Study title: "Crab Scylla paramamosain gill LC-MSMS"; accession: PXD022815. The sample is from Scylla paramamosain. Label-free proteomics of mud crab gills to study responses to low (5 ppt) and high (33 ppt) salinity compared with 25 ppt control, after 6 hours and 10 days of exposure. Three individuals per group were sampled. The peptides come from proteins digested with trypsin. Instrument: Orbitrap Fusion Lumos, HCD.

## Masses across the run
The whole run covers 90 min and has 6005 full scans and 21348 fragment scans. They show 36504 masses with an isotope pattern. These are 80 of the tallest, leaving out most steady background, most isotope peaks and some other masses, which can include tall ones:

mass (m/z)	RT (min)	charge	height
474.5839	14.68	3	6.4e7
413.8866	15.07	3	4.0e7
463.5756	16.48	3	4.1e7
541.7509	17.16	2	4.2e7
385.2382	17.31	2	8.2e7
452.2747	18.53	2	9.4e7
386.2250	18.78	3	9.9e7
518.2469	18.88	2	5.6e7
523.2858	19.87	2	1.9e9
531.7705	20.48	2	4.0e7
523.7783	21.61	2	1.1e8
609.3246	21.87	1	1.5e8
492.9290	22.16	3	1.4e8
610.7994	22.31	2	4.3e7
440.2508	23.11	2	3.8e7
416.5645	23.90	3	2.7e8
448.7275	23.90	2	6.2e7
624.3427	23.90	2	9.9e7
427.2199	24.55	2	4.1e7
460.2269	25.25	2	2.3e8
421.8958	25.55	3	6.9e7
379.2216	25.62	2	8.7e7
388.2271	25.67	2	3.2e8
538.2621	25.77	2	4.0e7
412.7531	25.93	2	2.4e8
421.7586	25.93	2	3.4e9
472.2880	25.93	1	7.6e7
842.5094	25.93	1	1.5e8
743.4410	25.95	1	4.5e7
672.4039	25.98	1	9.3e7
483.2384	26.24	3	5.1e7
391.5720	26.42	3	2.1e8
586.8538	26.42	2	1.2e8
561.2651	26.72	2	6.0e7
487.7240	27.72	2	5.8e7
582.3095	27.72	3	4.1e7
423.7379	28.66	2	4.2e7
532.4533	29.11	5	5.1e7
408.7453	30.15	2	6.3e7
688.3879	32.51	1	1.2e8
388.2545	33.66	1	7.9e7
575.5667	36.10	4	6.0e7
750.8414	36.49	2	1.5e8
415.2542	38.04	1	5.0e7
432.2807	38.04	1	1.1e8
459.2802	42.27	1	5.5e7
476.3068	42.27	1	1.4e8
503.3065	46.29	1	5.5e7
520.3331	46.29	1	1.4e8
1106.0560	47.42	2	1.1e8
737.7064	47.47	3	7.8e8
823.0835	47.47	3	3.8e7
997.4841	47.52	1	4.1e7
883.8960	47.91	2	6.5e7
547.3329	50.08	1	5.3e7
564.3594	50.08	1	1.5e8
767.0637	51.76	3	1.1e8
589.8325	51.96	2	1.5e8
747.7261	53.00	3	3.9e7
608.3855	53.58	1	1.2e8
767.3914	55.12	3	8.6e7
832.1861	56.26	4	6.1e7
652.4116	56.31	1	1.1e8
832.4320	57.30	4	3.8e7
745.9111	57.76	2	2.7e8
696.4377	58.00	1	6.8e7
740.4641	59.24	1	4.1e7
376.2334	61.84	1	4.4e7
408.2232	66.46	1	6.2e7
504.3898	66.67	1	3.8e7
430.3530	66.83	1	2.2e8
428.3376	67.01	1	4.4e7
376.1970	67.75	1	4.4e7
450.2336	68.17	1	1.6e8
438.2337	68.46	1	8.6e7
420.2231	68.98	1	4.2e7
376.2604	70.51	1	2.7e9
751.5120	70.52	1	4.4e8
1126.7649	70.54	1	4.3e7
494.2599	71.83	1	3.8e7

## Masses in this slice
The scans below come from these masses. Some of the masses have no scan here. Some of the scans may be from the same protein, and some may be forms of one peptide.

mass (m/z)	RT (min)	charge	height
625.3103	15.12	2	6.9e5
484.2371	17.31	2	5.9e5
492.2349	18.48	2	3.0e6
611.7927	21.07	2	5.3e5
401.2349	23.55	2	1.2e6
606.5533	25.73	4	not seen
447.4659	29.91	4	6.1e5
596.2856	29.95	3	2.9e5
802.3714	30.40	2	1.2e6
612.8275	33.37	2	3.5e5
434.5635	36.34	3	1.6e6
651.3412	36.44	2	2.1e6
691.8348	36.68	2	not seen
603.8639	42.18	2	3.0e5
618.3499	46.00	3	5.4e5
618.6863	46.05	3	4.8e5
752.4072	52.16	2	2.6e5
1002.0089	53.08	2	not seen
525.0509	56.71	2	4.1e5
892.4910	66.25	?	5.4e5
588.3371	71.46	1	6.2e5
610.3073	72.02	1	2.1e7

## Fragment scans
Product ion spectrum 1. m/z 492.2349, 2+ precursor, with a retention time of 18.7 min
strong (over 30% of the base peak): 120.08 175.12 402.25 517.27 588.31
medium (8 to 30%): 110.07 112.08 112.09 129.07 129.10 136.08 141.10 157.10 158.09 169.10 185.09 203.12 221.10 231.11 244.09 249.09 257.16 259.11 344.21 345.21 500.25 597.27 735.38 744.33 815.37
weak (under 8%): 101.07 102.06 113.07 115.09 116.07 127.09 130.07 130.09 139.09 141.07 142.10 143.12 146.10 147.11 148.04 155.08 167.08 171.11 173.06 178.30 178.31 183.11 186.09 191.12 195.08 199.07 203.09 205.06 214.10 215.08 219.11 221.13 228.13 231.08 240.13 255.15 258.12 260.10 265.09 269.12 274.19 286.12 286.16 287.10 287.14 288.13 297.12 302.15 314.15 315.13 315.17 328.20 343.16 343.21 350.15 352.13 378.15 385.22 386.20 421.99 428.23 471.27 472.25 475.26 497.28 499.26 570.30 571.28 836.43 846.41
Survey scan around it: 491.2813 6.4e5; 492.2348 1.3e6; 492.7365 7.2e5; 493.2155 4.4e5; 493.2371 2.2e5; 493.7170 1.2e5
Top hit: APAFTM(diox)ASR [very likely]
Protein: Outer dense fiber protein 3 (O3P69_017967, A0AAW0TGY1)
Peaks accounted for:
112.09: R-NH3 immonium
120.08: F immonium
141.10: a2
158.09: y1-NH3
169.10: b2
175.12: y1
240.13: b3
597.27: y5
744.33: y6
815.37: y7

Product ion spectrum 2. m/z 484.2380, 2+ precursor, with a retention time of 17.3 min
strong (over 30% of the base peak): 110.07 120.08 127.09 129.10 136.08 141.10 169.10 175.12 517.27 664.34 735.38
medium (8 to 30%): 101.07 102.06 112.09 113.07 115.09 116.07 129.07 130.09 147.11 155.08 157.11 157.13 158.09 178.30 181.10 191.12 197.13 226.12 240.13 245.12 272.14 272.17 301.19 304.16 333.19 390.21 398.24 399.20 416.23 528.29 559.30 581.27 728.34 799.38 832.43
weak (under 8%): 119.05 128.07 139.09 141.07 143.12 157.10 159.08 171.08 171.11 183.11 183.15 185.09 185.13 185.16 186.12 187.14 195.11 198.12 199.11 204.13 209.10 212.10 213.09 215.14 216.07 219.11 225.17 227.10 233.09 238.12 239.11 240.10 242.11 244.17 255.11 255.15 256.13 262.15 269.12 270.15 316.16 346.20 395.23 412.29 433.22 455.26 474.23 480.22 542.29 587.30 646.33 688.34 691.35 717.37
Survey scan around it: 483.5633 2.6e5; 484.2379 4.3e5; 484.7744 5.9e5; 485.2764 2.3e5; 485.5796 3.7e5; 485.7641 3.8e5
Compared with scan 1, this peptide measures about 15.99 Da lighter. Recurring here: scan 1's b2, b3 and y1. Shifted by that mass: that scan's y5 to 581.27, y6 to 728.34, y7 to 799.38.
Top hit: APAFTM(ox)ASR [near certain]
Protein: Outer dense fiber protein 3 (O3P69_017967, A0AAW0TGY1)
Peaks accounted for:
112.09: R-NH3 immonium
120.08: F immonium
141.10: a2
157.11: y1-H2O
158.09: y1-NH3
169.10: b2
175.12: y1
240.13: b3
245.12: y2-NH3
262.15: y2
316.16: y3-NH3
333.19: y3
416.23: y4-CH4SO
480.22: y4
517.27: y5-CH4SO
581.27: y5
664.34: y6-CH4SO
728.34: y6
735.38: y7-CH4SO
799.38: y7
832.43: y8-CH4SO

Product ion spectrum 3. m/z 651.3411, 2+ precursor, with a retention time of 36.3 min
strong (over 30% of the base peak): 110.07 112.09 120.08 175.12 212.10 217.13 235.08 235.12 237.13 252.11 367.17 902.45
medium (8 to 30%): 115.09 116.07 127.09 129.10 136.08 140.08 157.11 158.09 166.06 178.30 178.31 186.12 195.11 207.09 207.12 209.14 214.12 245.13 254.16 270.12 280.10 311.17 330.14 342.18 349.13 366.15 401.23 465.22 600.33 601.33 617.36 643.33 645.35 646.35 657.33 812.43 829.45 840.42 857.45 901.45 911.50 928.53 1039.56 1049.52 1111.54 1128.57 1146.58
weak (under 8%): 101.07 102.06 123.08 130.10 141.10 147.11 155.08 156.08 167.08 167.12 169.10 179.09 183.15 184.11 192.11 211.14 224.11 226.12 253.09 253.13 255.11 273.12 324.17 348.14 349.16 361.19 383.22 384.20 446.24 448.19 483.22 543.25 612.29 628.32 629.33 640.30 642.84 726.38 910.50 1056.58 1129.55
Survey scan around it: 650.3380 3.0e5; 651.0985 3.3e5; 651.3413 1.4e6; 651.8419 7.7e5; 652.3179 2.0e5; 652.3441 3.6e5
Top hit: RPFPFPNVGDR [near certain]
Protein: Collagen IV NC1 domain-containing protein (O3P69_006572, A0AAW0U336)
Peaks accounted for:
112.09: R-NH3 immonium
120.08: F immonium
157.11: y1-H2O
158.09: y1-NH3
175.12: y1
237.13: b2-NH3
254.16: b2
273.12: y2-NH3
311.17: int PNV
330.14: y3-NH3
342.18: int PFP
383.22: b3-H2O
384.20: b3-NH3
401.23: b3
446.24: y4
483.22: int PNVGD
543.25: y5-NH3
617.36: a5
628.32: b5-NH3
640.30: y6-NH3
645.35: b5
657.33: y6
901.45: y8

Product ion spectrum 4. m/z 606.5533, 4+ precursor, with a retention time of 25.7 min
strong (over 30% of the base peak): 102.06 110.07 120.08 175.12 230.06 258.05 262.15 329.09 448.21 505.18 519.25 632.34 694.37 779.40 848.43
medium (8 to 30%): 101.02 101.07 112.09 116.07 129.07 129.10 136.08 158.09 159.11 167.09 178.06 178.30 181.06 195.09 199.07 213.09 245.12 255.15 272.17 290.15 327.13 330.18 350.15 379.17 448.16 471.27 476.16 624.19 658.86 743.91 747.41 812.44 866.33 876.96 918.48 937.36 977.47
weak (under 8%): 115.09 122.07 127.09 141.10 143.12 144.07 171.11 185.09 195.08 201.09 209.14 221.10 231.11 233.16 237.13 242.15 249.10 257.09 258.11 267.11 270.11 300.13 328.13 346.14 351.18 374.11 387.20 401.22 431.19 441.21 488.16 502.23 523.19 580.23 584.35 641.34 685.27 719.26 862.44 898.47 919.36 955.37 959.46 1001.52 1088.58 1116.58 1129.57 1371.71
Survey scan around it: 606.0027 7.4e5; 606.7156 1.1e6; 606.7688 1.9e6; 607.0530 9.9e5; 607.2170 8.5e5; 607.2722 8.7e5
Top hit: (ac)-TSVGHM(ox)EHVAAVQRDYIAQPR [near certain]
Protein: Vacuolar proton pump subunit B (O3P69_012362, A0A168SAB3)
Peaks accounted for:
101.07: Q immonium
102.06: E immonium
110.07: H immonium
112.09: R-NH3 immonium
116.07: a1
136.08: Y immonium
144.07: b1
158.09: y1-NH3
175.12: y1
213.09: b2-H2O
242.15: int VAA
255.15: y2-NH3
272.17: y2
471.27: y4
584.35: y5
658.86: y11++
694.37: y12++
743.91: y13++
747.41: y6
812.44: y14++
862.44: y7
876.96: y15++
1001.52: y8-NH3
1129.57: y9-NH3

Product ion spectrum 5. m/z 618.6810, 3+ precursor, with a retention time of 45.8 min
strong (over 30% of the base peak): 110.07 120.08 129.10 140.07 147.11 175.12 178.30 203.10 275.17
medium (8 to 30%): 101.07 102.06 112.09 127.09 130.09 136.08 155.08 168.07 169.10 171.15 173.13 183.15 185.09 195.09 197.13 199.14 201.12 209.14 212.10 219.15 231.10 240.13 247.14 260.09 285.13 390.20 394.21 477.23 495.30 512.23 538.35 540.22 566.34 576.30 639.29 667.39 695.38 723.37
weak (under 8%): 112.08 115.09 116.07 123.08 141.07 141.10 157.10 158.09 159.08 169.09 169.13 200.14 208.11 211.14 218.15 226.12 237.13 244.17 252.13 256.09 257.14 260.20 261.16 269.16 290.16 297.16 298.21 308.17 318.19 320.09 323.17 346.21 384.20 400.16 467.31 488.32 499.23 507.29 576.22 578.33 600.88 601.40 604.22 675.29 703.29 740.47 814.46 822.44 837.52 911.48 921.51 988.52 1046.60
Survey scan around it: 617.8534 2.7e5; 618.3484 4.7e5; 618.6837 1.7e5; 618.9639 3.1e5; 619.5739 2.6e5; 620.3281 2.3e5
Top hit: RGPIAAEFSSPGPAAIALK via the M+1 peak [very likely]
Protein: Outer dense fiber protein 3 (O3P69_017967, A0AAW0TGY1)
Peaks accounted for:
102.06: E immonium
112.09: R-NH3 immonium
120.08: F immonium
129.10: y1-H2O
130.09: y1-NH3
147.11: y1
260.20: y2
467.31: a5
495.30: b5
538.35: a6
566.34: b6
667.39: a7
695.38: b7
740.47: y8
837.52: y9
911.48: b9-H2O

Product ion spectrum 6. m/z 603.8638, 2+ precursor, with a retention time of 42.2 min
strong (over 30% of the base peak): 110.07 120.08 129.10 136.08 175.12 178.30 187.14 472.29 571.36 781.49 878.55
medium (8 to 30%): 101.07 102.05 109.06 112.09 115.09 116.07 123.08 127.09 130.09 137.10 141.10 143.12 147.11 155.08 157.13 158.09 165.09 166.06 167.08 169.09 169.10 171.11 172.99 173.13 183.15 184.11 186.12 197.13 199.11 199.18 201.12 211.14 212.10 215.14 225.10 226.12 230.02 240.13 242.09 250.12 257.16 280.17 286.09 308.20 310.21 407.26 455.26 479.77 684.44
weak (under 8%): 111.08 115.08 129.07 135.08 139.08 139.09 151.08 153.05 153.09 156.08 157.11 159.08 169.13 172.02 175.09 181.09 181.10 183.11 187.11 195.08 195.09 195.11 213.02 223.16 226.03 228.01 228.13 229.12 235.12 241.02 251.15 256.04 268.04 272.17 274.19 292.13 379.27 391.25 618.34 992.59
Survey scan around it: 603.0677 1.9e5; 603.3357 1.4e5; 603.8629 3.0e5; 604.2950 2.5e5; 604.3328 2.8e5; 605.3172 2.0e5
Top hit: TLNPPIVPTVR [near certain]
Protein: cGMP-dependent protein kinase (O3P69_015454, A0AAW0T5G1)
Peaks accounted for:
112.09: R-NH3 immonium
157.11: y1-H2O
158.09: y1-NH3
175.12: y1
187.14: a2
197.13: b2-H2O
215.14: b2
257.16: y2-NH3
274.19: y2
308.20: int PPI
310.21: int PIV
391.25: y7++
407.26: int PPIV
455.26: y4-NH3
472.29: y4
571.36: y5
684.44: y6
781.49: y7
878.55: y8
992.59: y9

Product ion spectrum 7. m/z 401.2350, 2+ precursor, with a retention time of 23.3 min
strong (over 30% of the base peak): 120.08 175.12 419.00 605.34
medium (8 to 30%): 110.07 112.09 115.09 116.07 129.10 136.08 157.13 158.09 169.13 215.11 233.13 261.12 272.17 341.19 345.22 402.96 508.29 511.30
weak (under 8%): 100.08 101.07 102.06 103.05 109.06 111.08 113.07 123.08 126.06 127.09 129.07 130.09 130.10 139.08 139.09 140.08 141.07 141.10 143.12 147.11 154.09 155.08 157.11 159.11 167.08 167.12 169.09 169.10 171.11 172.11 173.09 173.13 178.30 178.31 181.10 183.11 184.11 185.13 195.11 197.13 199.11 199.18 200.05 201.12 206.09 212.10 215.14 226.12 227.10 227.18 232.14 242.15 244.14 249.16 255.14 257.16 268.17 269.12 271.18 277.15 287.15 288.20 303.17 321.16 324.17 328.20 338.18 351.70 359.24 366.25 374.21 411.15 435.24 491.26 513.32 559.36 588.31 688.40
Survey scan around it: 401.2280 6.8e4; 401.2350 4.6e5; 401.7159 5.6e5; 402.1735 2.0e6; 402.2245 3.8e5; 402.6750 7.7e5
Top hit: VPPYLGR [near certain]
Protein: Crustin antimicrobial peptide (B4XW91)
Peaks accounted for:
112.09: R-NH3 immonium
136.08: Y immonium
157.11: y1-H2O
158.09: y1-NH3
169.13: a2
175.12: y1
197.13: b2
215.11: y2-NH3
232.14: y2
303.17: y5++
328.20: y3-NH3
345.22: y3
351.70: y6++
374.21: int PYL
491.26: y4-NH3
508.29: y4
588.31: y5-NH3
605.34: y5

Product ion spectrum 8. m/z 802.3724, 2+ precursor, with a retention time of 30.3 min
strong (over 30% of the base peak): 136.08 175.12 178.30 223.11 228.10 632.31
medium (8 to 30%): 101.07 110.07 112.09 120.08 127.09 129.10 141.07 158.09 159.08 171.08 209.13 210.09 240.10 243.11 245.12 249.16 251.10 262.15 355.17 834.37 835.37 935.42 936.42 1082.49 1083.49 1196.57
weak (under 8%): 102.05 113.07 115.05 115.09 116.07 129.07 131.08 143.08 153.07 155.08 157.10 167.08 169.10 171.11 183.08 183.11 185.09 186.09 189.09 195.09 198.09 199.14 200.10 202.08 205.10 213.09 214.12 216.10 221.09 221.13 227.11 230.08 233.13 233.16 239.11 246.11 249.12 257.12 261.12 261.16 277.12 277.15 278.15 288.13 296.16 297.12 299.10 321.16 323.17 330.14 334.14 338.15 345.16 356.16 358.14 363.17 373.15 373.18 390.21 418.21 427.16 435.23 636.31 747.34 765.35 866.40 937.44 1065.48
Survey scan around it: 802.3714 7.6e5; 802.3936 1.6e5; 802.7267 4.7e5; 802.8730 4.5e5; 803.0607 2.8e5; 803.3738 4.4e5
Top hit: GTSYLFTSDGGQQSR [near certain]
Protein: limulus clotting factor C (O3P69_003144, A0AAW0UMN1)
Peaks accounted for:
101.07: Q immonium
112.09: R-NH3 immonium
120.08: F immonium
131.08: a2
136.08: Y immonium
141.07: b2-H2O
158.09: y1-NH3
159.08: b2
175.12: y1
228.10: b3-H2O
230.08: int DGG
243.11: int GGQ
245.12: y2-NH3
246.11: b3
262.15: y2
358.14: int DGGQ
373.18: y3-NH3
390.21: y3
632.31: y6
747.34: y7
765.35: y14-NH3++
834.37: y8
835.37: y8 M+1
935.42: y9
1082.49: y10

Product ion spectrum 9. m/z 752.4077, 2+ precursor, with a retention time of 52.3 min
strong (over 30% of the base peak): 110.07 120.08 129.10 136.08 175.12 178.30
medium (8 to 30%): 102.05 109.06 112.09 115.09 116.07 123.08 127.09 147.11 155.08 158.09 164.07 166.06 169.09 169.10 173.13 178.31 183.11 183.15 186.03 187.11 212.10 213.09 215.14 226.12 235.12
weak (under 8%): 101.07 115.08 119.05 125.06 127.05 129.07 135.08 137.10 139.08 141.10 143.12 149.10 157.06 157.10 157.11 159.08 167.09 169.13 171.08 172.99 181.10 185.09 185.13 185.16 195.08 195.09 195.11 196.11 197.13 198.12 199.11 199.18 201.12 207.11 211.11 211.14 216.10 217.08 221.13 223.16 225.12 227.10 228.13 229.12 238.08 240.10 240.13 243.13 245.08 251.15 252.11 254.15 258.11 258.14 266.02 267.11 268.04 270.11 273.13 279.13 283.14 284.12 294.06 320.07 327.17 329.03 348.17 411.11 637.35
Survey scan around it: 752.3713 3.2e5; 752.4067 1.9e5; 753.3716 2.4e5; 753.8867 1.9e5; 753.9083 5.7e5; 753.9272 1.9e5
Top hit: no reliable match

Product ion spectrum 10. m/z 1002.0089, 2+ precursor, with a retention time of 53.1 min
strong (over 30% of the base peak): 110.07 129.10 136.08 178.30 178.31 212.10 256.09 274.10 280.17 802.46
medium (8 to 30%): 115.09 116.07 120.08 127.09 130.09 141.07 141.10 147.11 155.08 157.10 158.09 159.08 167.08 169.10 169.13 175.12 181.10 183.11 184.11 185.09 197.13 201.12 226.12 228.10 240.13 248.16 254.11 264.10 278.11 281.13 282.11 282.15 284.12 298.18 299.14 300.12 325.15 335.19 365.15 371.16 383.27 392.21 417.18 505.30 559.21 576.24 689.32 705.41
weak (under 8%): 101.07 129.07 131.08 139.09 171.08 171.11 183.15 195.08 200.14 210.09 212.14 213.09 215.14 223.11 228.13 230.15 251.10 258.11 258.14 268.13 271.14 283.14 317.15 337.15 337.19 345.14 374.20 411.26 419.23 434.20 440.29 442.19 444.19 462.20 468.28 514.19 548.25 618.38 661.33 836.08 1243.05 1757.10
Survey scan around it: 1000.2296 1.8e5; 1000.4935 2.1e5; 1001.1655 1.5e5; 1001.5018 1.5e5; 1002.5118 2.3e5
Top hit: ASDAPAPNSYNIPSLLGSTK [near certain]
Protein: Outer dense fiber protein 3 (O3P69_017967, A0AAW0TGY1)
Peaks accounted for:
129.10: y1-H2O
130.09: y1-NH3
131.08: a2
136.08: Y immonium
141.07: b2-H2O
147.11: y1
159.08: b2
230.15: y2-H2O
240.13: int APA
248.16: y2
256.09: b3-H2O
258.14: int LGS
274.10: b3
280.17: int IPS-H2O
281.13: int PNS-H2O
283.14: int APN
284.12: int DAP
298.18: int IPS
299.14: int PNS
317.15: a4
335.19: y3
337.19: int APAP
345.14: b4
365.15: int NSY
371.16: int SDAP
374.20: y4-H2O
392.21: y4
411.26: int IPSL
442.19: b5
462.20: int PNSY
468.28: int PSLLG
505.30: y5
576.24: int PNSYN
618.38: y6
689.32: int PNSYNI
705.41: y7
802.46: y8

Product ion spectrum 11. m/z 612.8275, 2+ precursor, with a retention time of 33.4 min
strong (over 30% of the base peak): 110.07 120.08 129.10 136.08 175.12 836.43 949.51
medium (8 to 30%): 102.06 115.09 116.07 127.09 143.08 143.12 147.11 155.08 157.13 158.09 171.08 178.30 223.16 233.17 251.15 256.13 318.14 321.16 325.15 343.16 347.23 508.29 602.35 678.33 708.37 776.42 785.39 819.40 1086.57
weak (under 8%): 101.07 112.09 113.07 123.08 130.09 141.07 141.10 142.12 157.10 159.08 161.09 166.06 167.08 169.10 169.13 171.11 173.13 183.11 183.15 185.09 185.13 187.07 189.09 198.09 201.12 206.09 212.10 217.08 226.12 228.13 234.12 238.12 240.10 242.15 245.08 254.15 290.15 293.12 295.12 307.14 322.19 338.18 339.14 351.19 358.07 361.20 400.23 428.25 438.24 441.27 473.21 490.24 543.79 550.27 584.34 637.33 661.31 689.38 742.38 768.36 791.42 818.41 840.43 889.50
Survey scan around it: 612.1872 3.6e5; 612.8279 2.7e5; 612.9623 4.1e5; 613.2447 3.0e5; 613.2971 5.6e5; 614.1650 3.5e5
Top hit: STFLSSPGTSIK [near certain]
Protein: limulus clotting factor C (O3P69_003144, A0AAW0UMN1)
Peaks accounted for:
120.08: F immonium
129.10: y1-H2O
130.09: y1-NH3
147.11: y1
161.09: a2
171.08: b2-H2O
189.09: b2
238.12: int PGT-H2O
256.13: int PGT
318.14: b3-H2O
343.16: int SPGT
347.23: y3
584.34: y6-H2O
602.35: y6
689.38: y7
776.42: y8
889.50: y9

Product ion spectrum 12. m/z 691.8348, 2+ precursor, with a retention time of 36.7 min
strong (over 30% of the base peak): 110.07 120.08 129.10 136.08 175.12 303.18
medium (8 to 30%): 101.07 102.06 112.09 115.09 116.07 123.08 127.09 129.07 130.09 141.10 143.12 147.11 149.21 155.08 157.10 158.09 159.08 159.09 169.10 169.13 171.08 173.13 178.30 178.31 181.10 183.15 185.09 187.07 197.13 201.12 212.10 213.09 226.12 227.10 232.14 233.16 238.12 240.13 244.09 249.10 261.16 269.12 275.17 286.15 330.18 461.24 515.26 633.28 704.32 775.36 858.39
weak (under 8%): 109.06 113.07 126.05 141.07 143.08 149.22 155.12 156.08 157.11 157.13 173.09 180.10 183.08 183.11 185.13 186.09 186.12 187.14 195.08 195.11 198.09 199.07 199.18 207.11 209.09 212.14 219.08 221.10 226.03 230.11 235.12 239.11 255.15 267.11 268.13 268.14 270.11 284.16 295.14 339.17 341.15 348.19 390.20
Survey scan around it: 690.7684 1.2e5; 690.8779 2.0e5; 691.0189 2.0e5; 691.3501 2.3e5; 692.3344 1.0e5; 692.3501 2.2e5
Top hit: IFSLM(ox)AAGDADGAK [near certain]
Protein: N-acetylneuraminate lyase (O3P69_008640, A0AAW0SPJ7)
Peaks accounted for:
120.08: F immonium
129.10: y1-H2O
130.09: y1-NH3
147.11: y1
201.12: y2-NH3
233.16: a2
261.16: b2
275.17: y3
330.18: b3-H2O
348.19: b3
390.20: y4
461.24: y5
633.28: y7
704.32: y8
775.36: y9
858.39: y10-CH4SO

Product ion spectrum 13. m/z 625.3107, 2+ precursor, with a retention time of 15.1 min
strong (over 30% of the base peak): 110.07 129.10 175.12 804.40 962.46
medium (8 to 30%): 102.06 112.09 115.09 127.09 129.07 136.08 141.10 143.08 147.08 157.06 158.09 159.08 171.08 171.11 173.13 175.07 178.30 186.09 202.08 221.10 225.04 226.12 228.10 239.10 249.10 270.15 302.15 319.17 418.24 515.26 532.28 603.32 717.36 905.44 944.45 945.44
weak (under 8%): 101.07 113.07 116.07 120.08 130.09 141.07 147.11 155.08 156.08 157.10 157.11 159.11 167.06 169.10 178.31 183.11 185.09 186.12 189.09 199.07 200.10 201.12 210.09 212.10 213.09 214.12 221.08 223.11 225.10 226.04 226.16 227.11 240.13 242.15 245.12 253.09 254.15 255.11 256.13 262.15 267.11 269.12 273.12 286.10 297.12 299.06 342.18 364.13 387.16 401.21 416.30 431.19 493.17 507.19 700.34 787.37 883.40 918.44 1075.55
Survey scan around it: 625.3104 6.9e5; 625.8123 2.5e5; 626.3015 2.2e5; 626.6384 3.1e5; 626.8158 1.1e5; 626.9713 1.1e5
Top hit: SSIGTSNANVGSR [near certain]
Protein: Outer dense fiber protein 3 (O3P69_017967, A0AAW0TGY1)
Peaks accounted for:
112.09: R-NH3 immonium
129.10: int VG-CO
141.07: int GT-H2O
147.08: a2
157.06: b2-H2O
157.10: int VG
157.11: y1-H2O
158.09: y1-NH3
159.08: int GT
171.08: int TS-H2O
171.11: int IG
173.13: int SI-CO
175.07: b2
175.12: y1
183.11: int SI-H2O
186.09: int NA
186.12: int NV-CO
189.09: int TS
201.12: int SI
202.08: int SN
214.12: int NV
245.12: y2-NH3
255.11: int SNA-H2O
262.15: y2
270.15: b3-H2O
273.12: int SNA
302.15: y3-NH3
319.17: y3
342.18: int ANVG
387.16: int SNAN
401.21: y4-NH3
418.24: y4
515.26: y5-NH3
532.28: y5
603.32: y6
717.36: y7
787.37: y8-NH3
804.40: y8
905.44: y9
944.45: y10-H2O
945.44: y10-NH3
962.46: y10
1075.55: y11

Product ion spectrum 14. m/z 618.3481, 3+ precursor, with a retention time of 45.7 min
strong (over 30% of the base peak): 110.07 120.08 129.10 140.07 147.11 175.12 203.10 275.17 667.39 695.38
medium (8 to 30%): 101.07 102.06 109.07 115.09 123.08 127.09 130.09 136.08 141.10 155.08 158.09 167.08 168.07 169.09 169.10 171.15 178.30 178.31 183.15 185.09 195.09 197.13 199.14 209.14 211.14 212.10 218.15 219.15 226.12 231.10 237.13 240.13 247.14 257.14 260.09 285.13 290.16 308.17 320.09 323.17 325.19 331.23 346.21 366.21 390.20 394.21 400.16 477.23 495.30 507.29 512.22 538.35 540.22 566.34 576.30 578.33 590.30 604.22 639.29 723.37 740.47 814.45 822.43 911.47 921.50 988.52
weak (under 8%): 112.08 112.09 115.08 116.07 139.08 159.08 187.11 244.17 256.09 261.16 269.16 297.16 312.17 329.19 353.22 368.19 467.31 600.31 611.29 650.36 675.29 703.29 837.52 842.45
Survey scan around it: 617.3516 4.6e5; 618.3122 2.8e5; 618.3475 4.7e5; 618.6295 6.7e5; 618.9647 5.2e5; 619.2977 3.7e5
Top hit: RGPIAAEFSSPGPAAIALK [very likely]
Protein: Outer dense fiber protein 3 (O3P69_017967, A0AAW0TGY1)
Peaks accounted for:
102.06: E immonium
112.09: R-NH3 immonium
120.08: F immonium
129.10: y1-H2O
130.09: y1-NH3
147.11: y1
331.23: y3
467.31: a5
495.30: b5
538.35: a6
566.34: b6
667.39: a7
695.38: b7
740.47: y8
814.45: a8
837.52: y9
842.45: b8
911.47: b9-H2O
Likely also present: TEGM(ox)DFHVVVFVSDGAK (3+), giving y2 218.15, b2 231.10, y3 275.17, y4 390.20, y5 477.23, y6 576.30, y7 723.37, y8 822.43, y9 921.50

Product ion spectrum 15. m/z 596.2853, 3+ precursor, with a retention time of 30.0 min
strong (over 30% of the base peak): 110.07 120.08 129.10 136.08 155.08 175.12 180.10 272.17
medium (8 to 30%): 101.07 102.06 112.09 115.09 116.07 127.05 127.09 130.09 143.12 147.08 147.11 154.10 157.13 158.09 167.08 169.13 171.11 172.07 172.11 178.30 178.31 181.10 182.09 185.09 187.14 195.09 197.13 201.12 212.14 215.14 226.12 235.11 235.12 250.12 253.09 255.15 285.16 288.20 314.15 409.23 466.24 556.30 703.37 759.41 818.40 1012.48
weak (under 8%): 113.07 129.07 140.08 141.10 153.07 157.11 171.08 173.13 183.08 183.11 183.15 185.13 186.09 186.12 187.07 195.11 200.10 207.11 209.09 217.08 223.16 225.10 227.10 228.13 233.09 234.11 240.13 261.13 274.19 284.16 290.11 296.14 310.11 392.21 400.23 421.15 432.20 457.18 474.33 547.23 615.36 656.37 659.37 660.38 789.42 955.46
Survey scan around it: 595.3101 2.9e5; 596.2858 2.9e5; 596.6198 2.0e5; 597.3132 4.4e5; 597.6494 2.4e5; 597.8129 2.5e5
Top hit: QALGNYQGHDFFHPR [near certain]
Protein: 6-phosphofructo-2-kinase domain-containing protein (O3P69_005361, A0AAW0U850)
Peaks accounted for:
101.07: a1
110.07: H immonium
112.09: R-NH3 immonium
120.08: F immonium
136.08: Y immonium
143.12: int LG-CO
157.11: y1-H2O
157.13: int AL-CO
158.09: y1-NH3
171.11: int LG
172.07: int GN
172.11: a2
175.12: y1
182.09: b2-H2O
183.08: b2-NH3
185.13: int AL
186.09: int QG
195.09: int GH
200.10: b2
225.10: int HD-CO
235.12: int HP
253.09: int HD
255.15: y2-NH3
272.17: y2
285.16: int LGN
310.11: int GHD
392.21: y3-NH3
409.23: y3
432.20: int FFH
457.18: int GHDF
466.24: b5-H2O
547.23: int HDFF
556.30: y4
703.37: y5
818.40: y6
955.46: y7
1012.48: y8

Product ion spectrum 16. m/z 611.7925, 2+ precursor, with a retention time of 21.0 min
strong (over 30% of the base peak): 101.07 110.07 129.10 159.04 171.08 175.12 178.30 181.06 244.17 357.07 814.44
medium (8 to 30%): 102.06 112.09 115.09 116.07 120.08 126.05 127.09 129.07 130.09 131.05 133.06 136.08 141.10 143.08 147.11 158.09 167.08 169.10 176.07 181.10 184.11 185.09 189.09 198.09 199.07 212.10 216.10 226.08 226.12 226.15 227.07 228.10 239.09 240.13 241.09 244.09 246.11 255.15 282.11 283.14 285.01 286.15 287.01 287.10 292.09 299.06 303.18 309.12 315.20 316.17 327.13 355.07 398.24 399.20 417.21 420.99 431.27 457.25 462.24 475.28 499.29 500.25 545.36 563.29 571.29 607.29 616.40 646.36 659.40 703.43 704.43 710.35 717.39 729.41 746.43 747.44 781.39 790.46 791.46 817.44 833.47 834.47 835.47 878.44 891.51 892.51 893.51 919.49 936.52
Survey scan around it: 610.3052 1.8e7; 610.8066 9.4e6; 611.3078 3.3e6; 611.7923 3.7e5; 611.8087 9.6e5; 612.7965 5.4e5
Top hit: ESQPAFTM(ox)APK [very likely]
Protein: Outer dense fiber protein 3 (O3P69_017967, A0AAW0TGY1)
Peaks accounted for:
101.07: Q immonium
102.06: a1
120.08: F immonium
129.10: y1-H2O
130.09: y1-NH3
147.11: y1
189.09: a2
199.07: b2-H2O
226.15: y2-H2O
244.17: y2
315.20: y3
327.13: b3-H2O
398.24: y4-CH4SO
462.24: y4
499.29: y5-CH4SO
563.29: y5
646.36: y6-CH4SO
710.35: y6
717.39: y7-CH4SO
781.39: y7
814.44: y8-CH4SO
878.44: y8

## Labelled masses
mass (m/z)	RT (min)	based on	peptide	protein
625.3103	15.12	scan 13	SSIGTSNANVGSR	Outer dense fiber protein 3 (A0AAW0TGY1)
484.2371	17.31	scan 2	APAFTM(ox)ASR	Outer dense fiber protein 3 (A0AAW0TGY1)
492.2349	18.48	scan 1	APAFTM(diox)ASR	Outer dense fiber protein 3 (A0AAW0TGY1)
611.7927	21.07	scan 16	ESQPAFTM(ox)APK	Outer dense fiber protein 3 (A0AAW0TGY1)
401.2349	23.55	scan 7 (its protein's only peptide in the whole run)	VPPYLGR	Crustin antimicrobial peptide (B4XW91) (rests on one peptide)
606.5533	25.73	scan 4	(ac)-TSVGHM(ox)EHVAAVQRDYIAQPR	Vacuolar proton pump subunit B (A0A168SAB3)
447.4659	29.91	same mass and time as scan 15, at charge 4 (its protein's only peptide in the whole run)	QALGNYQGHDFFHPR	6-phosphofructo-2-kinase domain-containing protein (A0AAW0U850) (rests on one peptide)
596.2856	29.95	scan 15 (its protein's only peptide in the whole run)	QALGNYQGHDFFHPR	6-phosphofructo-2-kinase domain-containing protein (A0AAW0U850) (rests on one peptide)
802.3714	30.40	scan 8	GTSYLFTSDGGQQSR	limulus clotting factor C (A0AAW0UMN1)
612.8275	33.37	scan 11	STFLSSPGTSIK	limulus clotting factor C (A0AAW0UMN1)
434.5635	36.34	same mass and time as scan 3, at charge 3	RPFPFPNVGDR	Collagen IV NC1 domain-containing protein (A0AAW0U336)
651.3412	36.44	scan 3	RPFPFPNVGDR	Collagen IV NC1 domain-containing protein (A0AAW0U336)
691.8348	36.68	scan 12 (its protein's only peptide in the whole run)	IFSLM(ox)AAGDADGAK	N-acetylneuraminate lyase (A0AAW0SPJ7) (rests on one peptide)
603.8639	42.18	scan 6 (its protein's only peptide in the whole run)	TLNPPIVPTVR	cGMP-dependent protein kinase (A0AAW0T5G1) (rests on one peptide)
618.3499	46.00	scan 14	RGPIAAEFSSPGPAAIALK	Outer dense fiber protein 3 (A0AAW0TGY1)
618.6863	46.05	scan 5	RGPIAAEFSSPGPAAIALK via the M+1 peak	Outer dense fiber protein 3 (A0AAW0TGY1)
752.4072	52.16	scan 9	no label	-
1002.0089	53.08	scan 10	ASDAPAPNSYNIPSLLGSTK	Outer dense fiber protein 3 (A0AAW0TGY1)
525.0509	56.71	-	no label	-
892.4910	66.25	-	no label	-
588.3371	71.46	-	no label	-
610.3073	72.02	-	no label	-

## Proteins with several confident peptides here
- Scans 1, 2, 5, 10, 13, 14 and 16: 5 peptides of Outer dense fiber protein 3 (O3P69_017967, A0AAW0TGY1). These scans cover residues 19-59, 138-157 and 337-347 of its 395 residues.
- Scans 8 and 11: 2 peptides of limulus clotting factor C (O3P69_003144, A0AAW0UMN1). These scans cover residues 72-86 and 90-101 of its 624 residues.